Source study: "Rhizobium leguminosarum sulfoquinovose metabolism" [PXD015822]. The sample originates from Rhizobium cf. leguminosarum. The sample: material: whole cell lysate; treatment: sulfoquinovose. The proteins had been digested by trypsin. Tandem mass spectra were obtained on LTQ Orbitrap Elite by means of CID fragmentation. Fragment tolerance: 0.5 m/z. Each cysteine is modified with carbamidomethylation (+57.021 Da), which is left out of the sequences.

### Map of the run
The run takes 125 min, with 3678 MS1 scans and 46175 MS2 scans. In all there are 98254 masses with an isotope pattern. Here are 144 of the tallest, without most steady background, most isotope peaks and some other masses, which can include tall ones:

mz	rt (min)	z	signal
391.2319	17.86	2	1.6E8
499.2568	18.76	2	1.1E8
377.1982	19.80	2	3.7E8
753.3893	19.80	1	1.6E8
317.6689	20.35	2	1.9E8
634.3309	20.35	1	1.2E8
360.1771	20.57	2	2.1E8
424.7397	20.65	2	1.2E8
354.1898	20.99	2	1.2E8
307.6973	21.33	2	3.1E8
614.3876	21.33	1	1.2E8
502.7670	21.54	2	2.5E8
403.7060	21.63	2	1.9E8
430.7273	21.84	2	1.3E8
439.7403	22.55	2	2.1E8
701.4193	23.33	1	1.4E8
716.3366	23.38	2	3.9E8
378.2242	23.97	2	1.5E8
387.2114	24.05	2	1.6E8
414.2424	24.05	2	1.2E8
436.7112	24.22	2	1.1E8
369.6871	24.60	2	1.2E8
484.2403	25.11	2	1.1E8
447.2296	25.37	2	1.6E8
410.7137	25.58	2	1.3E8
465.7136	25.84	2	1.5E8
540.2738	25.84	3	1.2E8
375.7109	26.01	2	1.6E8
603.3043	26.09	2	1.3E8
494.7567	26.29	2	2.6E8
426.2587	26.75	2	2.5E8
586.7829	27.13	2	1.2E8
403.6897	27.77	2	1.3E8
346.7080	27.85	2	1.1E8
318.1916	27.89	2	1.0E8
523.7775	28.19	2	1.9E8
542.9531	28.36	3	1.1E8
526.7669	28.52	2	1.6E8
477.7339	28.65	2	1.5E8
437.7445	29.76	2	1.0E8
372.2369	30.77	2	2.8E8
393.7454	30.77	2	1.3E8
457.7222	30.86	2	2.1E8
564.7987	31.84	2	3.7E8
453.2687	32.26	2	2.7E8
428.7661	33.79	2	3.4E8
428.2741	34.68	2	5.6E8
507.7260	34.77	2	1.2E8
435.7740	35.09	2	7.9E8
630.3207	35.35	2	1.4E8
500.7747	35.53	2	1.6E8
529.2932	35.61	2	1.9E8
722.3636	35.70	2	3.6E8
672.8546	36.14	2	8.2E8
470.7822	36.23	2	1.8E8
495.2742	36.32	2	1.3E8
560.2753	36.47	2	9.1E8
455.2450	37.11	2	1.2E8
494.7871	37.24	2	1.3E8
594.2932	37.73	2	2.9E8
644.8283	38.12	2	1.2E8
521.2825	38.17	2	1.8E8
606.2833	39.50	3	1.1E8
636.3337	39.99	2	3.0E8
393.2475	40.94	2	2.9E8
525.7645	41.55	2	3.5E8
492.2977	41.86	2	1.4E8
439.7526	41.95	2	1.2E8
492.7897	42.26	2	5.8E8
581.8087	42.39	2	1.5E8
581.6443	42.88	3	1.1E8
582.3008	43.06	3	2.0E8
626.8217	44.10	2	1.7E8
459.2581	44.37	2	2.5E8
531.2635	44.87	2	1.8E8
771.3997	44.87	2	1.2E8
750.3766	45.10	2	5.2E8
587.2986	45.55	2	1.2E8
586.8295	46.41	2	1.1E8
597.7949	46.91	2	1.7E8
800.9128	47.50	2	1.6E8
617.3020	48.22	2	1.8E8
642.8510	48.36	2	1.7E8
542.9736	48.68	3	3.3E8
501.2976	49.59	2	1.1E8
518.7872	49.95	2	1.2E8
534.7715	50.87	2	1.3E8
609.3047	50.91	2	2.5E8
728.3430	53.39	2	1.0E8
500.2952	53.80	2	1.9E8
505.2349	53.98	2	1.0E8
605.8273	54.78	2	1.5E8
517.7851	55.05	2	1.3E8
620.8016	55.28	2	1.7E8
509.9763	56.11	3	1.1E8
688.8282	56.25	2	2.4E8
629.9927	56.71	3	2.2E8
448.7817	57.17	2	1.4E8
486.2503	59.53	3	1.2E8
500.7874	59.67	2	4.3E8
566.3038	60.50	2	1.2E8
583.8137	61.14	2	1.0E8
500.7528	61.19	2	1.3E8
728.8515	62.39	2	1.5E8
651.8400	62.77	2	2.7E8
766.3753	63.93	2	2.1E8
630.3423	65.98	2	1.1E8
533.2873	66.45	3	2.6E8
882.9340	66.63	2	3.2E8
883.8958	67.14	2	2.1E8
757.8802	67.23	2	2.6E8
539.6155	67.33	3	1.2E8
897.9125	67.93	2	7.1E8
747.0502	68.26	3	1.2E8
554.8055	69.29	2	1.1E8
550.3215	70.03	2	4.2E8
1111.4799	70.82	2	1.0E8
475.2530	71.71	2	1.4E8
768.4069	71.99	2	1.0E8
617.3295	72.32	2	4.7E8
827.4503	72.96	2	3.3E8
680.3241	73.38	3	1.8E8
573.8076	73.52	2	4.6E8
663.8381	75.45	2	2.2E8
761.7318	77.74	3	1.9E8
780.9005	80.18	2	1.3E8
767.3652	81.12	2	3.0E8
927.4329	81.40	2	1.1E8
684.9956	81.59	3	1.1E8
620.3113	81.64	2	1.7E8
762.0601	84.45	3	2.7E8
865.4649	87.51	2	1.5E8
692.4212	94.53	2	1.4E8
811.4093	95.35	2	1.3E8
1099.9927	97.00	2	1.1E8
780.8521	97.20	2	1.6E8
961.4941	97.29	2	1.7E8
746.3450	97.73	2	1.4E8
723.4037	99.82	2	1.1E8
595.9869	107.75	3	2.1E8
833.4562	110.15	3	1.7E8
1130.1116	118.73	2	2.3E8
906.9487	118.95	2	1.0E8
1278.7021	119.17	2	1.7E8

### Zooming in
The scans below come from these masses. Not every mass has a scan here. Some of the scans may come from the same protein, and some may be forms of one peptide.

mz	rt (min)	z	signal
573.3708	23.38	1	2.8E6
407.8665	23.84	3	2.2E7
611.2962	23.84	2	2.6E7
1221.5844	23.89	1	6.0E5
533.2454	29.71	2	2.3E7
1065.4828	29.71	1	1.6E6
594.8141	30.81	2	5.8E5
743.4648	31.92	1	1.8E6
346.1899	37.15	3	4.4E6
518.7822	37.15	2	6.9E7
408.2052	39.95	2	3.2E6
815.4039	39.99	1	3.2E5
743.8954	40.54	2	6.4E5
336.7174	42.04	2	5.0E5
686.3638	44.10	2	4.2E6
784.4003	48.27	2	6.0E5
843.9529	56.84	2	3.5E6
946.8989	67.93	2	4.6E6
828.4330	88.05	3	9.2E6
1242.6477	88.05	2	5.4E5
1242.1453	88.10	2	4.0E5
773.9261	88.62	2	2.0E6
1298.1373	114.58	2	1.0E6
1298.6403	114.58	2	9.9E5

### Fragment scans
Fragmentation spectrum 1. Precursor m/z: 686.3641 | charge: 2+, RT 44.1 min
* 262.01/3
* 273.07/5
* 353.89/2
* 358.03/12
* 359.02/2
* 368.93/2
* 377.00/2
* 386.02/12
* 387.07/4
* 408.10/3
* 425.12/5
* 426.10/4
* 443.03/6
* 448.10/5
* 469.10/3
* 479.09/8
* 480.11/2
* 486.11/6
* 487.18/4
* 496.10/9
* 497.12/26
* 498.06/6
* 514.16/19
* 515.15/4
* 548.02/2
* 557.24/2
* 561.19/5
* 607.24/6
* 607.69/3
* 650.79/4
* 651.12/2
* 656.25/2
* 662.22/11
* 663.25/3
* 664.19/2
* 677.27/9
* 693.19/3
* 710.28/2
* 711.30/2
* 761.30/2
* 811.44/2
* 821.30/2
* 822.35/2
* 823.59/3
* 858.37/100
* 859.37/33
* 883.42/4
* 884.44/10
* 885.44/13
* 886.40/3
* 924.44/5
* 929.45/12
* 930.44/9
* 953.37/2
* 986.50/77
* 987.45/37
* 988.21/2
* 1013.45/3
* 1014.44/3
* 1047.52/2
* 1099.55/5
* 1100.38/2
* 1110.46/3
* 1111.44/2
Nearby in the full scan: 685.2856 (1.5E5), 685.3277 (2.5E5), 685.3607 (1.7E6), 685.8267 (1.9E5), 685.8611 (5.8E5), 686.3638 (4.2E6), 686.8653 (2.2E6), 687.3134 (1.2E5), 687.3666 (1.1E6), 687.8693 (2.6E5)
Peptide: ASNIGAPVTLADSR
Conf.: high
Other candidates: n/a
Identified fragments: 262.01 -> y2 | 377.00 -> y3 | 448.10 -> y4 | 561.19 -> y5 | 662.22 -> y6 | 761.30 -> y7 | 858.37 -> y8 | 929.45 -> y9 | 986.50 -> y10 | 1099.55 -> y11 | 607.24 -> y12^2+ | 650.79 -> y13^2+ | 273.07 -> b3 | 386.02 -> b4 | 443.03 -> b5 | 514.16 -> b6 | 710.28 -> b8 | 811.44 -> b9 | 924.44 -> b10 | 1110.46 -> b12 | 425.12 -> b5-H2O | 496.10 -> b6-H2O | 497.12 -> b6-NH3 | 693.19 -> b8-NH3 | 358.03 -> a4 | 486.11 -> a6 | 677.27 -> p-H2O^2+ | 387.07 -> b4 M+1 | 498.06 -> b6-NH3 M+1 | 515.15 -> b6 M+1 | 663.25 -> y6 M+1 | 859.37 -> y8 M+1 | 930.44 -> y9 M+1 | 987.45 -> y10 M+1 | 1100.38 -> y11 M+1

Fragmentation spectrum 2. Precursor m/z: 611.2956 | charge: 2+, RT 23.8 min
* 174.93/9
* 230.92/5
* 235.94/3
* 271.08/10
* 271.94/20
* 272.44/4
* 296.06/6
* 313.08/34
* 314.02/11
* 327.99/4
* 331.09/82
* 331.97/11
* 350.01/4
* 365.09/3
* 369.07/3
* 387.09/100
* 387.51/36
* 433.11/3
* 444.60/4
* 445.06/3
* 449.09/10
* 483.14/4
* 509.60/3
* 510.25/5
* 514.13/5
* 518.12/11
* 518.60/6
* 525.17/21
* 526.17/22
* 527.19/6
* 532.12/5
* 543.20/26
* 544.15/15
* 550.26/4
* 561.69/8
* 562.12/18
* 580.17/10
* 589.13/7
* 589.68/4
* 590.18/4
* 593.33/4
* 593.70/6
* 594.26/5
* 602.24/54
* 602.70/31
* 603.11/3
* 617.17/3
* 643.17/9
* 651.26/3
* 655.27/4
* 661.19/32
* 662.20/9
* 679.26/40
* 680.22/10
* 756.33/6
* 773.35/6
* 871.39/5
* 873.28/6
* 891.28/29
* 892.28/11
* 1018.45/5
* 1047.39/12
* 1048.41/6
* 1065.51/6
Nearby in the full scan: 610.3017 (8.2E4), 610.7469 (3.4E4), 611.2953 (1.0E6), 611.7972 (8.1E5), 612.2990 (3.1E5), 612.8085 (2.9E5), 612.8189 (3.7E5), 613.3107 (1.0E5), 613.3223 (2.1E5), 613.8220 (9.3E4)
Peptide: VSFDTEPDRR
Conf.: high
Other candidates: n/a
Identified fragments: 174.93 -> y1 | 331.09 -> y2 | 543.20 -> y4 | 773.35 -> y6 | 387.09 -> y6^2+ | 444.60 -> y7^2+ | 518.12 -> y8^2+ | 561.69 -> y9^2+ | 449.09 -> b4 | 550.26 -> b5 | 679.26 -> b6 | 891.28 -> b8 | 1047.39 -> b9 | 313.08 -> y2-H2O | 525.17 -> y4-H2O | 526.17 -> y4-NH3 | 655.27 -> y5-NH3 | 756.33 -> y6-NH3 | 871.39 -> y7-NH3 | 1018.45 -> y8-NH3 | 532.12 -> b5-H2O | 661.19 -> b6-H2O | 873.28 -> b8-H2O | 651.26 -> a6 | 602.24 -> p-H2O^2+ | 527.19 -> y4-NH3 M+1 | 662.20 -> b6-H2O M+1 | 680.22 -> b6 M+1 | 892.28 -> b8 M+1 | 1048.41 -> b9 M+1

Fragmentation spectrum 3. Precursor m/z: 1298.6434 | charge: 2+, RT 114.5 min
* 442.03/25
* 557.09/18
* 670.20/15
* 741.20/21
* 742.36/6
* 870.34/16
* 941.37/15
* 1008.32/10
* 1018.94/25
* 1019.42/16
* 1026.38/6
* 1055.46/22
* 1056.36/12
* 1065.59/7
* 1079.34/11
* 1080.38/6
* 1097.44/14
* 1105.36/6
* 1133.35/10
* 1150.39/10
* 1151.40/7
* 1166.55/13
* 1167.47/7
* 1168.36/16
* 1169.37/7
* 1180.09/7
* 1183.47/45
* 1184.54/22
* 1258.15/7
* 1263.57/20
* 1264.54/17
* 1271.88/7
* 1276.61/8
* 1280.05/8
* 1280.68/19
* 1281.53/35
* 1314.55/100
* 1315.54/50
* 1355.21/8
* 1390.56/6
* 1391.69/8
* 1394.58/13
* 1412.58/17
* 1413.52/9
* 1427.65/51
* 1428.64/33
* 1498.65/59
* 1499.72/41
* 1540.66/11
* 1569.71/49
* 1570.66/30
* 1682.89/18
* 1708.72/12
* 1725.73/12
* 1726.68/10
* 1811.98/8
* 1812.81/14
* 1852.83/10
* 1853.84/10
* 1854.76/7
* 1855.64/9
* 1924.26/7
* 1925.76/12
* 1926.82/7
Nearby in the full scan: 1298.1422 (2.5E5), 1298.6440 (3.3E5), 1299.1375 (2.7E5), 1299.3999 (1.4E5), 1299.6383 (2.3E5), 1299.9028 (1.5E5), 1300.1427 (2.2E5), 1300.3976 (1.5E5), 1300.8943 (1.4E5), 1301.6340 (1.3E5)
Peptide: DDIAGSPQELAALMQNAEALDIPGR selected as M+1
Conf.: high
Other candidates: n/a
Identified fragments: 442.03 -> y4 | 557.09 -> y5 | 670.20 -> y6 | 741.20 -> y7 | 870.34 -> y8 | 941.37 -> y9 | 1055.46 -> y10 | 1183.47 -> y11 | 1314.55 -> y12 | 1427.65 -> y13 | 1498.65 -> y14 | 1569.71 -> y15 | 1682.89 -> y16 | 1811.98 -> y17 | 1018.94 -> y19^2+ | 1026.38 -> b10 | 1097.44 -> b11 | 1168.36 -> b12 | 1281.53 -> b13 | 1412.58 -> b14 | 1540.66 -> b15 | 1725.73 -> b17 | 1854.76 -> b18 | 1925.76 -> b19 | 1166.55 -> y11-NH3 | 1008.32 -> b10-H2O | 1079.34 -> b11-H2O | 1150.39 -> b12-H2O | 1263.57 -> b13-H2O | 1394.58 -> b14-H2O | 1708.72 -> b17-NH3 | 742.36 -> y7 M+1 | 1056.36 -> y10 M+1 | 1167.47 -> y11-NH3 M+1 | 1169.37 -> b12 M+1 | 1184.54 -> y11 M+1 | 1315.54 -> y12 M+1 | 1413.52 -> b14 M+1 | 1428.64 -> y13 M+1 | 1499.72 -> y14 M+1 | 1570.66 -> y15 M+1 | 1726.68 -> b17 M+1 | 1855.64 -> b18 M+1 | 1926.82 -> b19 M+1

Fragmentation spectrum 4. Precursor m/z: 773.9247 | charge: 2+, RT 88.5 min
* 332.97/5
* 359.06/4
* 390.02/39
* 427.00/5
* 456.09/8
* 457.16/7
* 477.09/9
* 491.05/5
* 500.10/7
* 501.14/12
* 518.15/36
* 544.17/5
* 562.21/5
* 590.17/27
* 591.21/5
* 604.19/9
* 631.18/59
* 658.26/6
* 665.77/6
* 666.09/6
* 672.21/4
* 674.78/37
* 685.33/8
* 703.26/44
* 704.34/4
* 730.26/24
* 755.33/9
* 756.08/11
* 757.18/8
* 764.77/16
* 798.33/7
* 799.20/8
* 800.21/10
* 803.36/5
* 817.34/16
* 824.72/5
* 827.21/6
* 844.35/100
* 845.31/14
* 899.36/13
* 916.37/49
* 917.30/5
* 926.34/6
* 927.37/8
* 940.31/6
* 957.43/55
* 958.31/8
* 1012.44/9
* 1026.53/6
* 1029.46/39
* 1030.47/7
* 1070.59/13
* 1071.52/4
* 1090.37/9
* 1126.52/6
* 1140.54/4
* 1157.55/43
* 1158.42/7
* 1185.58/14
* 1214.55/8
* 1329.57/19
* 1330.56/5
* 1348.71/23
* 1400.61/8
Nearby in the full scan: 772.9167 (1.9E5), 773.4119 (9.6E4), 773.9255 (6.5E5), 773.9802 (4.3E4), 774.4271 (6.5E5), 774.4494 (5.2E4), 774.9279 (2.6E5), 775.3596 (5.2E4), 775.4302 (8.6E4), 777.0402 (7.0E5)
Peptide: VVYDLINVIQGDAK
Conf.: high
Other candidates: n/a
Identified fragments: 332.97 -> y3 | 390.02 -> y4 | 518.15 -> y5 | 631.18 -> y6 | 730.26 -> y7 | 844.35 -> y8 | 957.43 -> y9 | 1070.59 -> y10 | 1185.58 -> y11 | 1348.71 -> y12 | 674.78 -> y12^2+ | 477.09 -> b4 | 590.17 -> b5 | 703.26 -> b6 | 817.34 -> b7 | 916.37 -> b8 | 1029.46 -> b9 | 1157.55 -> b10 | 1214.55 -> b11 | 1329.57 -> b12 | 1400.61 -> b13 | 500.10 -> y5-H2O | 501.14 -> y5-NH3 | 940.31 -> y9-NH3 | 685.33 -> b6-H2O | 800.21 -> b7-NH3 | 899.36 -> b8-NH3 | 1012.44 -> b9-NH3 | 1140.54 -> b10-NH3 | 562.21 -> a5 | 764.77 -> p-H2O^2+ | 591.21 -> b5 M+1 | 704.34 -> b6 M+1 | 845.31 -> y8 M+1 | 917.30 -> b8 M+1 | 958.31 -> y9 M+1 | 1030.47 -> b9 M+1 | 1071.52 -> y10 M+1 | 1158.42 -> b10 M+1

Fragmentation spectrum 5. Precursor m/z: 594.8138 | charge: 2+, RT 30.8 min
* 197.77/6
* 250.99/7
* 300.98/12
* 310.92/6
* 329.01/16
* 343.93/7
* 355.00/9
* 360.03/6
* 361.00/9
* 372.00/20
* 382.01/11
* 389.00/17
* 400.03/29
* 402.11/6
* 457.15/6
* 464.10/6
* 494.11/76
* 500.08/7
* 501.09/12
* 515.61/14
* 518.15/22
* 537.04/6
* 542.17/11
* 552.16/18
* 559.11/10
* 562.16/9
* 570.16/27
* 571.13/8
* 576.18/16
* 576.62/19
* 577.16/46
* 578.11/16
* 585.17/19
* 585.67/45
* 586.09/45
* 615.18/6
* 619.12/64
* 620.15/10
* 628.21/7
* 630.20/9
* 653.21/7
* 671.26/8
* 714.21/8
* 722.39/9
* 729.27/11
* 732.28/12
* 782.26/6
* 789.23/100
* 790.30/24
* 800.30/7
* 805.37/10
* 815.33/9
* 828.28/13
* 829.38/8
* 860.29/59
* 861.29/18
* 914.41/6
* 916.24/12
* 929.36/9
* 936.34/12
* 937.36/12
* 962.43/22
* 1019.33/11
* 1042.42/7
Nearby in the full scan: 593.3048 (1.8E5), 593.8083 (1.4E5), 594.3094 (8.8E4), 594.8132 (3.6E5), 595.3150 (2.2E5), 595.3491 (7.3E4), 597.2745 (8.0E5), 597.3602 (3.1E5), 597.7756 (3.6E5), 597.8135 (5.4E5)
Peptide: ASGLAGLTENQK
Conf.: high
Other candidates: n/a
Identified fragments: 389.00 -> y3 | 518.15 -> y4 | 619.12 -> y5 | 732.28 -> y6 | 789.23 -> y7 | 860.29 -> y8 | 515.61 -> y10^2+ | 559.11 -> y11^2+ | 329.01 -> b4 | 400.03 -> b5 | 457.15 -> b6 | 570.16 -> b7 | 671.26 -> b8 | 800.30 -> b9 | 914.41 -> b10 | 1042.42 -> b11 | 500.08 -> y4-H2O | 501.09 -> y4-NH3 | 714.21 -> y6-H2O | 310.92 -> b4-H2O | 382.01 -> b5-H2O | 552.16 -> b7-H2O | 653.21 -> b8-H2O | 782.26 -> b9-H2O | 300.98 -> a4 | 542.17 -> a7 | 372.00 -> y3-NH3 or a5 | 585.67 -> p-H2O^2+ | 571.13 -> b7 M+1 | 620.15 -> y5 M+1 | 790.30 -> y7 M+1 | 861.29 -> y8 M+1

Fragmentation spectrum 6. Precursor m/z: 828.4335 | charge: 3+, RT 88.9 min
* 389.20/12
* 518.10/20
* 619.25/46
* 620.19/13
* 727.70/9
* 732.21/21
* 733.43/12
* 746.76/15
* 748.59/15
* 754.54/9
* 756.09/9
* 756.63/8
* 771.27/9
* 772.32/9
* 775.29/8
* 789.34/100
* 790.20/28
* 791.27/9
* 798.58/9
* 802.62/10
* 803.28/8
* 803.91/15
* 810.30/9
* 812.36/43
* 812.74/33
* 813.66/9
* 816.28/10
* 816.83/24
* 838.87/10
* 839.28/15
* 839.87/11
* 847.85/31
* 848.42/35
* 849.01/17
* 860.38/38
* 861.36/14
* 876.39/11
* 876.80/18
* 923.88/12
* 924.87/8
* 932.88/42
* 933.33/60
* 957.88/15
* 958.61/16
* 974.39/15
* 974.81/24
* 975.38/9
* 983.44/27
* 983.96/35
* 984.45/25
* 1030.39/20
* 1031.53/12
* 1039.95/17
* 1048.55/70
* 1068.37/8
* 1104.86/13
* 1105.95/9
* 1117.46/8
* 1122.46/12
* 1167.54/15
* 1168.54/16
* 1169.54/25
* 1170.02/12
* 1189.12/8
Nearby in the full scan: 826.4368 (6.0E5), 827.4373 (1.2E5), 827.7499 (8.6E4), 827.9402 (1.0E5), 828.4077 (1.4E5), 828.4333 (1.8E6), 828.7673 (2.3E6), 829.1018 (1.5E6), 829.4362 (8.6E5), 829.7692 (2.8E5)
Compared with scan 5, this peptide measures about 1294.67 Da heavier. Recurring here: that scan's y3, y4, y5, y6, y7 and y8.
Peptide: GGADIFVHISAVQASGLAGLTENQK
Conf.: high
Other candidates: n/a
Identified fragments: 389.20 -> y3 | 518.10 -> y4 | 619.25 -> y5 | 732.21 -> y6 | 789.34 -> y7 | 860.38 -> y8 | 1030.39 -> y10 | 1117.46 -> y11 | 1068.37 -> b11 | 1167.54 -> b12 | 756.09 -> b16^2+ | 812.36 -> b17^2+ | 848.42 -> b18^2+ | 876.39 -> b19^2+ | 933.33 -> b20^2+ | 983.96 -> b21^2+ | 1169.54 -> b24^2+ | 771.27 -> y7-H2O | 772.32 -> y7-NH3 | 838.87 -> b18-H2O^2+ | 620.19 -> y5 M+1 | 790.20 -> y7 M+1 | 861.36 -> y8 M+1 | 1031.53 -> y10 M+1

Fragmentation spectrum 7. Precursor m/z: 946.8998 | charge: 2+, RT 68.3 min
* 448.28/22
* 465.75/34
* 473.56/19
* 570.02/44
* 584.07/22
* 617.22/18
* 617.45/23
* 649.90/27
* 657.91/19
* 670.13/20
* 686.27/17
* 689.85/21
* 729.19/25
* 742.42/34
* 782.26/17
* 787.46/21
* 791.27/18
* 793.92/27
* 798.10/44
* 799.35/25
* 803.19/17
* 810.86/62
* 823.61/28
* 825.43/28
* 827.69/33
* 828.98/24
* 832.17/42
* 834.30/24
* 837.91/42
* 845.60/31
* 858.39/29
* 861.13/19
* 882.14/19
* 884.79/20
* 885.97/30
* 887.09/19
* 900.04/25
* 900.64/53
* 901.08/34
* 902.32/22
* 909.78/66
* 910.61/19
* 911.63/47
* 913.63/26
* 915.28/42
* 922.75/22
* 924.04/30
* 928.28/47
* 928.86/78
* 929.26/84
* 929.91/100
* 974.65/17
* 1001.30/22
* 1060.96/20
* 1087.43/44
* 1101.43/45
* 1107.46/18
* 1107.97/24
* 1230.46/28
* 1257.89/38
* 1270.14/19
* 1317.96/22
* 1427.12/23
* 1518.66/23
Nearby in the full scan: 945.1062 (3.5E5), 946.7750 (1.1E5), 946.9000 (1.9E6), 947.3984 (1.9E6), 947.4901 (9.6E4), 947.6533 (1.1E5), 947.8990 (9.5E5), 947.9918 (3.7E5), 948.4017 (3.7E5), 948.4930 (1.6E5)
Peptide: unassigned

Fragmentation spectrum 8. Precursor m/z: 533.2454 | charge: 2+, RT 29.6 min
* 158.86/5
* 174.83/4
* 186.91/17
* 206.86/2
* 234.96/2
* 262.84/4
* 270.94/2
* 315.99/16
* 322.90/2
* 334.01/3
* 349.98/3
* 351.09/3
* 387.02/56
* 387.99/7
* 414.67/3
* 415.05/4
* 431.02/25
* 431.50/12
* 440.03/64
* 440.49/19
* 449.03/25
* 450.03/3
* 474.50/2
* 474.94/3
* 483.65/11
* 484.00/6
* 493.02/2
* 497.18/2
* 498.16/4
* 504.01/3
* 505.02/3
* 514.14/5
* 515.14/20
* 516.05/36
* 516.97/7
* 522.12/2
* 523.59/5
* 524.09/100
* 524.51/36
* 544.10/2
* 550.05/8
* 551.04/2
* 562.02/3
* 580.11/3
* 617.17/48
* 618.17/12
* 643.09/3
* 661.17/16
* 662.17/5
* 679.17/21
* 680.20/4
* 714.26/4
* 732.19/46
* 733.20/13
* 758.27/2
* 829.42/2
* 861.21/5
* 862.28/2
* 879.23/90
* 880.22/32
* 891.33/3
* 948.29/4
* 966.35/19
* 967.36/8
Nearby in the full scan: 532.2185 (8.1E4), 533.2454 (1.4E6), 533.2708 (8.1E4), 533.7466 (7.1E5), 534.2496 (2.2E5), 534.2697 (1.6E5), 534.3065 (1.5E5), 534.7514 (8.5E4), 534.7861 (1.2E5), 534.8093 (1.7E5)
Compared with scan 2, this peptide measures about 156.10 Da lighter. Shared peaks include scan 2's b4, b5, b6, b8 and y1. Shifted by that mass, divided by the ion's charge: that scan's y4 to 387.02 (y3 here), y6 to 617.17 (y5 here), y8^2+ to 440.03 (y7^2+ here), y9^2+ to 483.65 (y8^2+ here).
Peptide: VSFDTEPDR
Conf.: high
Other candidates: n/a
Identified fragments: 174.83 -> y1 | 387.02 -> y3 | 516.05 -> y4 | 617.17 -> y5 | 732.19 -> y6 | 879.23 -> y7 | 440.03 -> y7^2+ | 966.35 -> y8 | 483.65 -> y8^2+ | 186.91 -> b2 | 334.01 -> b3 | 449.03 -> b4 | 550.05 -> b5 | 679.17 -> b6 | 891.33 -> b8 | 498.16 -> y4-H2O | 861.21 -> y7-H2O | 948.29 -> y8-H2O | 315.99 -> b3-H2O | 431.02 -> b4-H2O | 661.17 -> b6-H2O | 758.27 -> b7-H2O | 522.12 -> a5 | 524.09 -> p-H2O^2+ | 387.99 -> y3 M+1 | 450.03 -> b4 M+1 | 516.97 -> y4 M+1 | 551.04 -> b5 M+1 | 618.17 -> y5 M+1 | 662.17 -> b6-H2O M+1 | 680.20 -> b6 M+1 | 733.20 -> y6 M+1 | 880.22 -> y7 M+1 | 967.36 -> y8 M+1

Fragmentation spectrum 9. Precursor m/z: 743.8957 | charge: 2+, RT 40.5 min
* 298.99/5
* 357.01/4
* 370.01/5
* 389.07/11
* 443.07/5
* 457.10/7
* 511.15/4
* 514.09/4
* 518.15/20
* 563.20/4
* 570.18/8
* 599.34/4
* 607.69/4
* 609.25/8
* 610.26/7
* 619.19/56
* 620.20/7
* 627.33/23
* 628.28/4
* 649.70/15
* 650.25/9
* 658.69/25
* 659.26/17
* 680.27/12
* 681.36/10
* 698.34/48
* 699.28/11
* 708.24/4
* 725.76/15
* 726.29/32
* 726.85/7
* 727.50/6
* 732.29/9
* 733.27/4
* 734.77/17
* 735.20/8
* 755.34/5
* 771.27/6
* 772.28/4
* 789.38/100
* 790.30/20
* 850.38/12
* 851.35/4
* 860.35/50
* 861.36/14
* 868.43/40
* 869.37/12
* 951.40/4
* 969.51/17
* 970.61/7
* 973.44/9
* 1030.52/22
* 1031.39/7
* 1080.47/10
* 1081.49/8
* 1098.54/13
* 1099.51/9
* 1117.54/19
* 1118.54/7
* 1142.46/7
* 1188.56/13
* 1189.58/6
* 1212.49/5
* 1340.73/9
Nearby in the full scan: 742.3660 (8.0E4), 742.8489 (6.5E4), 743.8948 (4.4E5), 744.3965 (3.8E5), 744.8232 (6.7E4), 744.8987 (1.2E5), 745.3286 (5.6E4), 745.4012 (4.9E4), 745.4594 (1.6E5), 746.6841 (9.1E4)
Compared with scan 5, this peptide measures about 298.16 Da heavier. The peaks in common include that scan's y3, y4, y5, y6, y7 and y8. Moved by the same mass: scan 5's b4 to 627.33 (b7 here), b5 to 698.34 (b8 here), b6 to 755.34 (b9 here), b7 to 868.43 (b10 here), b8 to 969.51 (b11 here).
Peptide: AVQASGLAGLTENQK
Conf.: high
Other candidates: n/a
Identified fragments: 389.07 -> y3 | 518.15 -> y4 | 619.19 -> y5 | 732.29 -> y6 | 789.38 -> y7 | 860.35 -> y8 | 973.44 -> y9 | 1030.52 -> y10 | 1117.54 -> y11 | 1188.56 -> y12 | 659.26 -> y13^2+ | 708.24 -> y14^2+ | 298.99 -> b3 | 457.10 -> b5 | 514.09 -> b6 | 627.33 -> b7 | 698.34 -> b8 | 755.34 -> b9 | 868.43 -> b10 | 969.51 -> b11 | 1098.54 -> b12 | 1212.49 -> b13 | 1340.73 -> b14 | 771.27 -> y7-H2O | 609.25 -> b7-H2O | 680.27 -> b8-H2O | 850.38 -> b10-H2O | 951.40 -> b11-H2O | 1080.47 -> b12-H2O | 599.34 -> a7 | 734.77 -> p-H2O^2+ | 620.20 -> y5 M+1 | 628.28 -> b7 M+1 | 699.28 -> b8 M+1 | 733.27 -> y6 M+1 | 790.30 -> y7 M+1 | 861.36 -> y8 M+1 | 869.37 -> b10 M+1 | 970.61 -> b11 M+1 | 1031.39 -> y10 M+1 | 1118.54 -> y11 M+1 | 1189.58 -> y12 M+1

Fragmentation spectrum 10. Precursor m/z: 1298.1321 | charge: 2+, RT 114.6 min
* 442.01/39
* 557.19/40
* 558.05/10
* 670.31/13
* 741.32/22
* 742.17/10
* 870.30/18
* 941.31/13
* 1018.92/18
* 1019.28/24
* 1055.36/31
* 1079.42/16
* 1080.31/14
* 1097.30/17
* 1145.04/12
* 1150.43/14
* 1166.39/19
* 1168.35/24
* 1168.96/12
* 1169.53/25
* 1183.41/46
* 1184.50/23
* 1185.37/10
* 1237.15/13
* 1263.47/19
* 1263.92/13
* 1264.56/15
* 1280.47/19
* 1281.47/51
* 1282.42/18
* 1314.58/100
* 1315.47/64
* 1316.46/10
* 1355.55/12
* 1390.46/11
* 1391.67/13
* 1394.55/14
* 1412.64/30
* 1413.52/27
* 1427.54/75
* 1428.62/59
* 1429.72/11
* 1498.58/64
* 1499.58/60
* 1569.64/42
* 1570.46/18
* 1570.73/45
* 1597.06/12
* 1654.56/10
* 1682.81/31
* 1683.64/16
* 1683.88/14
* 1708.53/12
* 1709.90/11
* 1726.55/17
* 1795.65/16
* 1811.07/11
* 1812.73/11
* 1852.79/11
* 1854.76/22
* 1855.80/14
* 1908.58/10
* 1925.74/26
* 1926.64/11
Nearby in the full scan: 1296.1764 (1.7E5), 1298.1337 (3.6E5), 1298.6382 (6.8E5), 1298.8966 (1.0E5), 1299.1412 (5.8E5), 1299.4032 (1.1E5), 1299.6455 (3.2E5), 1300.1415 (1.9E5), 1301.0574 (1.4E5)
Peptide: DDIAGSPQELAALMQNAEALDIPGR
Conf.: high
Other candidates: n/a
Identified fragments: 442.01 -> y4 | 557.19 -> y5 | 670.31 -> y6 | 741.32 -> y7 | 870.30 -> y8 | 941.31 -> y9 | 1055.36 -> y10 | 1183.41 -> y11 | 1314.58 -> y12 | 1427.54 -> y13 | 1498.58 -> y14 | 1569.64 -> y15 | 1682.81 -> y16 | 1018.92 -> y19^2+ | 1097.30 -> b11 | 1168.35 -> b12 | 1281.47 -> b13 | 1412.64 -> b14 | 1654.56 -> b16 | 1854.76 -> b18 | 1925.74 -> b19 | 1166.39 -> y11-NH3 | 1079.42 -> b11-H2O | 1150.43 -> b12-H2O | 1263.47 -> b13-H2O | 1394.55 -> b14-H2O | 558.05 -> y5 M+1 | 742.17 -> y7 M+1 | 1184.50 -> y11 M+1 | 1282.42 -> b13 M+1 | 1315.47 -> y12 M+1 | 1413.52 -> b14 M+1 | 1428.62 -> y13 M+1 | 1499.58 -> y14 M+1 | 1570.46 -> y15 M+1 | 1683.64 -> y16 M+1 | 1855.80 -> b18 M+1 | 1926.64 -> b19 M+1

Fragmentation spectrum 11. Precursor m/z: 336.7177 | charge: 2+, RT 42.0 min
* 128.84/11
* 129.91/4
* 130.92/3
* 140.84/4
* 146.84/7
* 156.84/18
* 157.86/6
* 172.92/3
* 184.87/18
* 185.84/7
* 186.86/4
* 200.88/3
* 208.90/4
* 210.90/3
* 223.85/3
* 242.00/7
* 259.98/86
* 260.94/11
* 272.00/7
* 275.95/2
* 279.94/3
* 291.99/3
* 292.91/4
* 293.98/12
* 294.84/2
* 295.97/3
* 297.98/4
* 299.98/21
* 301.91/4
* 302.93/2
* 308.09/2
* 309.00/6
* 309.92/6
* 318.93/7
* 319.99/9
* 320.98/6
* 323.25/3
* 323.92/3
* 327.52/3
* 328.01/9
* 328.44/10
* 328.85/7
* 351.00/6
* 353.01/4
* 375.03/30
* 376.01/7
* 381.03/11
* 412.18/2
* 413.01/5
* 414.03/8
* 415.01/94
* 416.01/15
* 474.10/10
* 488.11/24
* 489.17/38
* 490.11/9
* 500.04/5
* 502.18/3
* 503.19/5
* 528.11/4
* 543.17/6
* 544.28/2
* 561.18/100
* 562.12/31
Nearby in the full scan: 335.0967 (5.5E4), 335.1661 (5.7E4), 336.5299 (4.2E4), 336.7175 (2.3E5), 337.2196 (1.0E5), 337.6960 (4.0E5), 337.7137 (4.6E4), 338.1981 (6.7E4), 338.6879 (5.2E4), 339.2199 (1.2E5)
Peptide: unassigned

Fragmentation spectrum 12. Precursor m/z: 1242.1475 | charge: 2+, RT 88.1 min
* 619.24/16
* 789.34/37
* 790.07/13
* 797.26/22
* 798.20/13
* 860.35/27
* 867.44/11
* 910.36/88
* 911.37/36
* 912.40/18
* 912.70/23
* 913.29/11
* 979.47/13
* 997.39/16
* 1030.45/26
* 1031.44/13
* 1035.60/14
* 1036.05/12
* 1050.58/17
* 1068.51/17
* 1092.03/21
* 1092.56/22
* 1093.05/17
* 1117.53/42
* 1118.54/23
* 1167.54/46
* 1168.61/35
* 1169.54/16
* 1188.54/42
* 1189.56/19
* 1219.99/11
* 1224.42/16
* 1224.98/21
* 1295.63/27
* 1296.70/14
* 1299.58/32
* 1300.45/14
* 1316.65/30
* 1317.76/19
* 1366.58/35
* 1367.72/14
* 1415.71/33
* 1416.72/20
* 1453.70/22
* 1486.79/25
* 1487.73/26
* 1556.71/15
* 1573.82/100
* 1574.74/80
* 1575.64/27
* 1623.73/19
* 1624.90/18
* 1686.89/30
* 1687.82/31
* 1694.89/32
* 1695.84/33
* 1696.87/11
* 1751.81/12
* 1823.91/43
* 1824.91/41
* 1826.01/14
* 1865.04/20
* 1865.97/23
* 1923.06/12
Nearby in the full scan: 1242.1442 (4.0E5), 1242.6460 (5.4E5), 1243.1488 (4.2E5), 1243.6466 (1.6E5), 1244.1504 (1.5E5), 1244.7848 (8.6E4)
The same neutral mass as scan 6, in a different charge state. Shared peaks include scan 6's b11, b12, y5, y7, y8, y10 and y11.
Peptide: GGADIFVHISAVQASGLAGLTENQK
Conf.: high
Other candidates: n/a
Identified fragments: 619.24 -> y5 | 789.34 -> y7 | 860.35 -> y8 | 1030.45 -> y10 | 1117.53 -> y11 | 1188.54 -> y12 | 1316.65 -> y13 | 1415.71 -> y14 | 1486.79 -> y15 | 1573.82 -> y16 | 1686.89 -> y17 | 1823.91 -> y18 | 912.70 -> y18^2+ | 1923.06 -> y19 | 1035.60 -> y20^2+ | 1092.56 -> y21^2+ | 797.26 -> b8 | 910.36 -> b9 | 997.39 -> b10 | 1068.51 -> b11 | 1167.54 -> b12 | 1295.63 -> b13 | 1366.58 -> b14 | 1453.70 -> b15 | 1623.73 -> b17 | 1694.89 -> b18 | 1751.81 -> b19 | 1865.04 -> b20 | 1299.58 -> y13-NH3 | 1556.71 -> y16-NH3 | 979.47 -> b10-H2O | 1050.58 -> b11-H2O | 798.20 -> b8 M+1 | 911.37 -> b9 M+1 | 1031.44 -> y10 M+1 | 1118.54 -> y11 M+1 | 1168.61 -> b12 M+1 | 1189.56 -> y12 M+1 | 1296.70 -> b13 M+1 | 1300.45 -> y13-NH3 M+1 | 1317.76 -> y13 M+1 | 1367.72 -> b14 M+1 | 1416.72 -> y14 M+1 | 1487.73 -> y15 M+1 | 1574.74 -> y16 M+1 | 1624.90 -> b17 M+1 | 1687.82 -> y17 M+1 | 1695.84 -> b18 M+1 | 1824.91 -> y18 M+1 | 1865.97 -> b20 M+1

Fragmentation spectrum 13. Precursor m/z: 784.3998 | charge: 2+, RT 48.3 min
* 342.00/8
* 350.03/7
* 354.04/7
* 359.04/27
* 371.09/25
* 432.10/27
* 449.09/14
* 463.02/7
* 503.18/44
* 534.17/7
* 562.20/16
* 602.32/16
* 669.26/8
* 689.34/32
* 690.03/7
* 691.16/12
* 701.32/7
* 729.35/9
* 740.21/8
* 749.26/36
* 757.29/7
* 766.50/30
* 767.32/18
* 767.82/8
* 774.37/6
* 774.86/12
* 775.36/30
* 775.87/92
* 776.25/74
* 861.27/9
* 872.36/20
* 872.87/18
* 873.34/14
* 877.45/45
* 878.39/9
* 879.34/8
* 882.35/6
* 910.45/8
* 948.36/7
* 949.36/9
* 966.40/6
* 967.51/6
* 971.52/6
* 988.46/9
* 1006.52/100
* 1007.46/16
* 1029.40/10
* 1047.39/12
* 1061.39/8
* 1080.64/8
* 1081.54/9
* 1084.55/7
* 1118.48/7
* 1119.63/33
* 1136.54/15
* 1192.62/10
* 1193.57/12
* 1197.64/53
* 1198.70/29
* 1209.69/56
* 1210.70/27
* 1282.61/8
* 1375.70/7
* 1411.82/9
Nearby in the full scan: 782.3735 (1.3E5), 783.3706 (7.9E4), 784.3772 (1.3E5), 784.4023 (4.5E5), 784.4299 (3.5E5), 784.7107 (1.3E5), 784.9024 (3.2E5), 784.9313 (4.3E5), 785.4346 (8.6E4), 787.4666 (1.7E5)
Peptide: VGEYIETSSVAGTVR
Conf.: high
Other candidates: n/a
Identified fragments: 503.18 -> y5 | 602.32 -> y6 | 689.34 -> y7 | 776.25 -> y8 | 877.45 -> y9 | 1006.52 -> y10 | 1119.63 -> y11 | 1282.61 -> y12 | 1411.82 -> y13 | 449.09 -> b4 | 562.20 -> b5 | 691.16 -> b6 | 879.34 -> b8 | 966.40 -> b9 | 1136.54 -> b11 | 1193.57 -> b12 | 988.46 -> y10-H2O | 774.37 -> b7-H2O | 861.27 -> b8-H2O | 948.36 -> b9-H2O | 1047.39 -> b10-H2O | 1118.48 -> b11-H2O | 1375.70 -> b14-H2O | 534.17 -> a5 | 432.10 -> y4 or b4-NH3 | 775.36 -> p-H2O^2+ | 878.39 -> y9 M+1 | 1007.46 -> y10 M+1

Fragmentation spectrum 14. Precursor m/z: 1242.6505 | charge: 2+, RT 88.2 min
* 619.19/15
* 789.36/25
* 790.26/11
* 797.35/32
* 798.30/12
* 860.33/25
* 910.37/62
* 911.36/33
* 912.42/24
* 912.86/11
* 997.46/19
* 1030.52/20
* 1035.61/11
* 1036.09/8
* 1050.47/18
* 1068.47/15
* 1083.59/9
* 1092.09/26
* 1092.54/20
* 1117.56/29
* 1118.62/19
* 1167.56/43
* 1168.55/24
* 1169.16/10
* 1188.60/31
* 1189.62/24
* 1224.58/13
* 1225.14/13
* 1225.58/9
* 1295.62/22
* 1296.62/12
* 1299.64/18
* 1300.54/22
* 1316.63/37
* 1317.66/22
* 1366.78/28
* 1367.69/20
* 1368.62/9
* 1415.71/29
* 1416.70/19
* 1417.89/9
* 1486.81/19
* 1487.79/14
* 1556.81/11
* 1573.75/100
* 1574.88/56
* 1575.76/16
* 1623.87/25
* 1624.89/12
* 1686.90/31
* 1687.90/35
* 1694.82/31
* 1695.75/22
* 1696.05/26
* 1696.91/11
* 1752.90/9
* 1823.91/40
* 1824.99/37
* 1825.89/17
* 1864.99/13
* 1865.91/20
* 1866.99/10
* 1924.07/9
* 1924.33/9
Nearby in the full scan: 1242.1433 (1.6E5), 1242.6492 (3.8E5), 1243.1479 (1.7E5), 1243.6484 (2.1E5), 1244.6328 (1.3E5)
Peptide: GGADIFVHISAVQASGLAGLTENQK selected as M+1
Conf.: high
Other candidates: n/a
Identified fragments: 619.19 -> y5 | 789.36 -> y7 | 860.33 -> y8 | 1030.52 -> y10 | 1117.56 -> y11 | 1188.60 -> y12 | 1316.63 -> y13 | 1415.71 -> y14 | 1486.81 -> y15 | 1573.75 -> y16 | 1686.90 -> y17 | 1823.91 -> y18 | 1035.61 -> y20^2+ | 1092.09 -> y21^2+ | 797.35 -> b8 | 910.37 -> b9 | 997.46 -> b10 | 1068.47 -> b11 | 1167.56 -> b12 | 1295.62 -> b13 | 1366.78 -> b14 | 1623.87 -> b17 | 1694.82 -> b18 | 1864.99 -> b20 | 1169.16 -> b24^2+ | 1299.64 -> y13-NH3 | 1050.47 -> b11-H2O | 790.26 -> y7 M+1 | 798.30 -> b8 M+1 | 911.36 -> b9 M+1 | 1118.62 -> y11 M+1 | 1168.55 -> b12 M+1 | 1189.62 -> y12 M+1 | 1296.62 -> b13 M+1 | 1317.66 -> y13 M+1 | 1367.69 -> b14 M+1 | 1416.70 -> y14 M+1 | 1487.79 -> y15 M+1 | 1574.88 -> y16 M+1 | 1624.89 -> b17 M+1 | 1687.90 -> y17 M+1 | 1695.75 -> b18 M+1 | 1824.99 -> y18 M+1

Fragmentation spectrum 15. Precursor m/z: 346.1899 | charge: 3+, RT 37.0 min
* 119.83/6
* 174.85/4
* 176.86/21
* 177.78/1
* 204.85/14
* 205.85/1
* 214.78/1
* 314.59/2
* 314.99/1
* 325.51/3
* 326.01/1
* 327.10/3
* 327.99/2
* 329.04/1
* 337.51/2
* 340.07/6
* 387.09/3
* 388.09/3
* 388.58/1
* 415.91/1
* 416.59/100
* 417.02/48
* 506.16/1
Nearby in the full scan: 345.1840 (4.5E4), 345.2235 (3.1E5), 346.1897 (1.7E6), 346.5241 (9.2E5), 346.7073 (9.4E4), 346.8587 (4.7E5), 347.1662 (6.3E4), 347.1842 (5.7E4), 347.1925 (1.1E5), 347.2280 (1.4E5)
Peptide: GFGFIKPDR
Conf.: high
Other candidates: n/a
Identified fragments: 174.85 -> y1 | 387.09 -> y3 | 314.59 -> y5^2+ | 416.59 -> y7^2+ | 327.10 -> y8^3+ | 325.51 -> b6^2+ | 176.86 -> a2 | 204.85 -> b2 or b4^2+ | 340.07 -> p-H2O^3+ | 119.83 -> imm(F)

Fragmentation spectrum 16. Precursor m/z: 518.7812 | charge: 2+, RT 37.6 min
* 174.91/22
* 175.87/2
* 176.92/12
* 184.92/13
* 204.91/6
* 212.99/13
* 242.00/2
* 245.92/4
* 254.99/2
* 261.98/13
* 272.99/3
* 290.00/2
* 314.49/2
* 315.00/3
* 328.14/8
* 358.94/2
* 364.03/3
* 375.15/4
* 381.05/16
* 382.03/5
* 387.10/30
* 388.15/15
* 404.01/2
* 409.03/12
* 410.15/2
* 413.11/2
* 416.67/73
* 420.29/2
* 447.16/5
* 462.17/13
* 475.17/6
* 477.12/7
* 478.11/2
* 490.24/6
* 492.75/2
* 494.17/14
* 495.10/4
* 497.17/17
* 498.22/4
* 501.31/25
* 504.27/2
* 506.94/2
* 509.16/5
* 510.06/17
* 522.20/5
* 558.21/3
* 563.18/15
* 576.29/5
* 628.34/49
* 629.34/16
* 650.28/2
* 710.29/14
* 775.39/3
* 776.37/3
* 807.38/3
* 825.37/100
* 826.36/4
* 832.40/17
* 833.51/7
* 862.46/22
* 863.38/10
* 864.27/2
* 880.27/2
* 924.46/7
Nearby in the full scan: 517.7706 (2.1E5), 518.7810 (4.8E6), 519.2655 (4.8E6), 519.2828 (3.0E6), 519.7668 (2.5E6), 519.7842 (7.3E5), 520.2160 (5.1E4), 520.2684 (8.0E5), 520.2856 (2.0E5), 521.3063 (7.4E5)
The same neutral mass as scan 15, at another charge. Recurring here: that scan's y1, y3 and y7^2+.
Peptide: GFGFIKPDR
Conf.: high
Other candidates: n/a
Identified fragments: 174.91 -> y1 | 290.00 -> y2 | 387.10 -> y3 | 628.34 -> y5 | 775.39 -> y6 | 832.40 -> y7 | 416.67 -> y7^2+ | 490.24 -> y8^2+ | 204.91 -> b2 | 261.98 -> b3 | 409.03 -> b4 | 522.20 -> b5 | 650.28 -> b6 | 862.46 -> b8 | 272.99 -> y2-NH3 | 497.17 -> y4-H2O | 504.27 -> b5-H2O | 176.92 -> a2 | 494.17 -> a5 | 410.15 -> b4 M+1 | 629.34 -> y5 M+1 | 833.51 -> y7 M+1 | 863.38 -> b8 M+1

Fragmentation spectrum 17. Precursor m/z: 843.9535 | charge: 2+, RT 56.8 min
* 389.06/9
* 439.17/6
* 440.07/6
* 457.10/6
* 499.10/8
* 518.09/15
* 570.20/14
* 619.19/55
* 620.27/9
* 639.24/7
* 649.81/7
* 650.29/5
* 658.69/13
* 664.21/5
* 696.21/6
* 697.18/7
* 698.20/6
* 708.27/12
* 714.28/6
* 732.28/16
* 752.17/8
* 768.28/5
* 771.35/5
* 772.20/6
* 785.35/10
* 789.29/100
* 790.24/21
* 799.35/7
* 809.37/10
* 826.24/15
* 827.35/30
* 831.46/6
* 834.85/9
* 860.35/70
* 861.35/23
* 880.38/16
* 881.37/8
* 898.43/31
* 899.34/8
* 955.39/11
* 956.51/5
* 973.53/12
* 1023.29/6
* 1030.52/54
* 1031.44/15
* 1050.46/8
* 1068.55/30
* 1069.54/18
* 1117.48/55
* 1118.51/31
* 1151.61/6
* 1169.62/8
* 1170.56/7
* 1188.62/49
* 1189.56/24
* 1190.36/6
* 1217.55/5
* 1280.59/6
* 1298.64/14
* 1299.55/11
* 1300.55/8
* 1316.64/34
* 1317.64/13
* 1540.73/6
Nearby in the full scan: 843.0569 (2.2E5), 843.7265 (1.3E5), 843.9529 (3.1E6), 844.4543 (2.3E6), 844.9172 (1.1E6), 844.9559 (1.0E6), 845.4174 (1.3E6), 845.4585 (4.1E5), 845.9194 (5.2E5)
Against scan 9, the neutral mass is about 200.12 Da heavier. Recurring here: that scan's y6, y7, y8, y9, y10, y11, y12 and y14^2+. Moved by the same mass: scan 9's b3 to 499.10 (b5 here), b7 to 827.35 (b9 here), b8 to 898.43 (b10 here), b9 to 955.39 (b11 here), b10 to 1068.55 (b12 here).
Peptide: ISAVQASGLAGLTENQK
Conf.: high
Other candidates: n/a
Identified fragments: 389.06 -> y3 | 518.09 -> y4 | 619.19 -> y5 | 732.28 -> y6 | 789.29 -> y7 | 860.35 -> y8 | 973.53 -> y9 | 1030.52 -> y10 | 1117.48 -> y11 | 1188.62 -> y12 | 1316.64 -> y13 | 658.69 -> y13^2+ | 708.27 -> y14^2+ | 499.10 -> b5 | 570.20 -> b6 | 827.35 -> b9 | 898.43 -> b10 | 955.39 -> b11 | 1068.55 -> b12 | 1169.62 -> b13 | 1298.64 -> b14 | 1540.73 -> b16 | 771.35 -> y7-H2O | 772.20 -> y7-NH3 | 639.24 -> b7-H2O | 696.21 -> b8-H2O | 697.18 -> b8-NH3 | 809.37 -> b9-H2O | 880.38 -> b10-H2O | 1050.46 -> b12-H2O | 1151.61 -> b13-H2O | 1280.59 -> b14-H2O | 799.35 -> a9 | 834.85 -> p-H2O^2+ | 620.27 -> y5 M+1 | 790.24 -> y7 M+1 | 861.35 -> y8 M+1 | 899.34 -> b10 M+1 | 1031.44 -> y10 M+1 | 1069.54 -> b12 M+1 | 1118.51 -> y11 M+1 | 1189.56 -> y12 M+1 | 1317.64 -> y13 M+1

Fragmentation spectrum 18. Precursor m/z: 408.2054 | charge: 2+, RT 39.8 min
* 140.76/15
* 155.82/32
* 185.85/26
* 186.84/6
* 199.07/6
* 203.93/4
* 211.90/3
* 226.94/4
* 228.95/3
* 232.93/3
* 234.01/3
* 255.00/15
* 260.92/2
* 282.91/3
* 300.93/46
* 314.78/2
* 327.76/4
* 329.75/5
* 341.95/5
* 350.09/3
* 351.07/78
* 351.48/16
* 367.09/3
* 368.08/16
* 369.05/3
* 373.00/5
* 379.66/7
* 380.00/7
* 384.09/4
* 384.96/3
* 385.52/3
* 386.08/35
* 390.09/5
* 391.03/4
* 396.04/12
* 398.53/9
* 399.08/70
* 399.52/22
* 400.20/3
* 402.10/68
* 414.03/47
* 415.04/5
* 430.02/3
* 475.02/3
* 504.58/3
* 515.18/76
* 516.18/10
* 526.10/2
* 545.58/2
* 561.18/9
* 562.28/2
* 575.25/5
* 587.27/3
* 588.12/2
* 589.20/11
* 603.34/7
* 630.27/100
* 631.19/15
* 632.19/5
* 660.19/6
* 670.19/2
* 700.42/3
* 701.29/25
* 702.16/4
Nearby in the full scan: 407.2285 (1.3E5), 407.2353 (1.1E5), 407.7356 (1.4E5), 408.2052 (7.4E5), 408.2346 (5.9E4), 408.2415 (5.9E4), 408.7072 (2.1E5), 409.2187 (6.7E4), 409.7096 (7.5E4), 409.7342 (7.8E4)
Peptide: GGADIFVH
Conf.: high
Other candidates: n/a
Identified fragments: 155.82 -> y1 | 255.00 -> y2 | 402.10 -> y3 | 515.18 -> y4 | 630.27 -> y5 | 701.29 -> y6 | 351.07 -> y6^2+ | 185.85 -> b3 | 300.93 -> b4 | 414.03 -> b5 | 561.18 -> b6 | 660.19 -> b7 | 384.09 -> y3-H2O | 282.91 -> b4-H2O | 396.04 -> b5-H2O | 399.08 -> p-H2O^2+ | 415.04 -> b5 M+1 | 516.18 -> y4 M+1 | 562.28 -> b6 M+1 | 631.19 -> y5 M+1 | 702.16 -> y6 M+1

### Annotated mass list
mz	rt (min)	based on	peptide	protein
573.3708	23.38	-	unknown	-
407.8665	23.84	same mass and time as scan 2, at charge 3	VSFDTEPDRR	cspG
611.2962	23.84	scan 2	VSFDTEPDRR	cspG
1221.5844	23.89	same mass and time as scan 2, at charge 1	VSFDTEPDRR	cspG
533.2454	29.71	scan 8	VSFDTEPDR	cspG
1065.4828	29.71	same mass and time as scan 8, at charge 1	VSFDTEPDR	cspG
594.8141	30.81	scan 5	ASGLAGLTENQK	cspG
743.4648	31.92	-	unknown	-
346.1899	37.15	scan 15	GFGFIKPDR	cspG
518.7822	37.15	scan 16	GFGFIKPDR	cspG
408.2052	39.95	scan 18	GGADIFVH	cspG
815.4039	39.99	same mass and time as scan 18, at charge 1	GGADIFVH	cspG
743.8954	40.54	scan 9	AVQASGLAGLTENQK	cspG
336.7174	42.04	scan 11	unknown	-
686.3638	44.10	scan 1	ASNIGAPVTLADSR	Septum site-determining protein MinD (A0A2Z4YWQ6)
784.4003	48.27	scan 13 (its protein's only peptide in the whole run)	VGEYIETSSVAGTVR	Small-conductance mechanosensitive channel (A0AAE2MH62) (rests on one peptide)
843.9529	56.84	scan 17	ISAVQASGLAGLTENQK	cspG
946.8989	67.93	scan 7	unknown	-
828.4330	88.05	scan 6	GGADIFVHISAVQASGLAGLTENQK	cspG
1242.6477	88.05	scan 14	GGADIFVHISAVQASGLAGLTENQK selected as M+1	cspG
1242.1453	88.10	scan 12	GGADIFVHISAVQASGLAGLTENQK	cspG
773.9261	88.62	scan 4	VVYDLINVIQGDAK	Septum site-determining protein MinD (A0A2Z4YWQ6)
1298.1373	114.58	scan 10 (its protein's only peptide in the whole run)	DDIAGSPQELAALMQNAEALDIPGR	Alpha/beta hydrolase (A0A154IDH8) (rests on one peptide)
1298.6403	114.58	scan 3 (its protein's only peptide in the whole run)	DDIAGSPQELAALMQNAEALDIPGR selected as M+1	Alpha/beta hydrolase (A0A154IDH8) (rests on one peptide)

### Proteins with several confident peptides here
- Scans 1 and 4: 2 peptides of Septum site-determining protein MinD (DLJ82_7058, A0A2Z4YWQ6, Rhizobium leguminosarum). These scans cover residues 57-70 and 219-232 of its 272 residues.
- Scans 2, 5, 6, 8, 9, 12, 14, 15, 16, 17 and 18: 8 peptides of Cold shock domain-containing protein (cspG, A0A154IAX6, Rhizobium leguminosarum). These scans cover residues 15-58 of its 71 residues.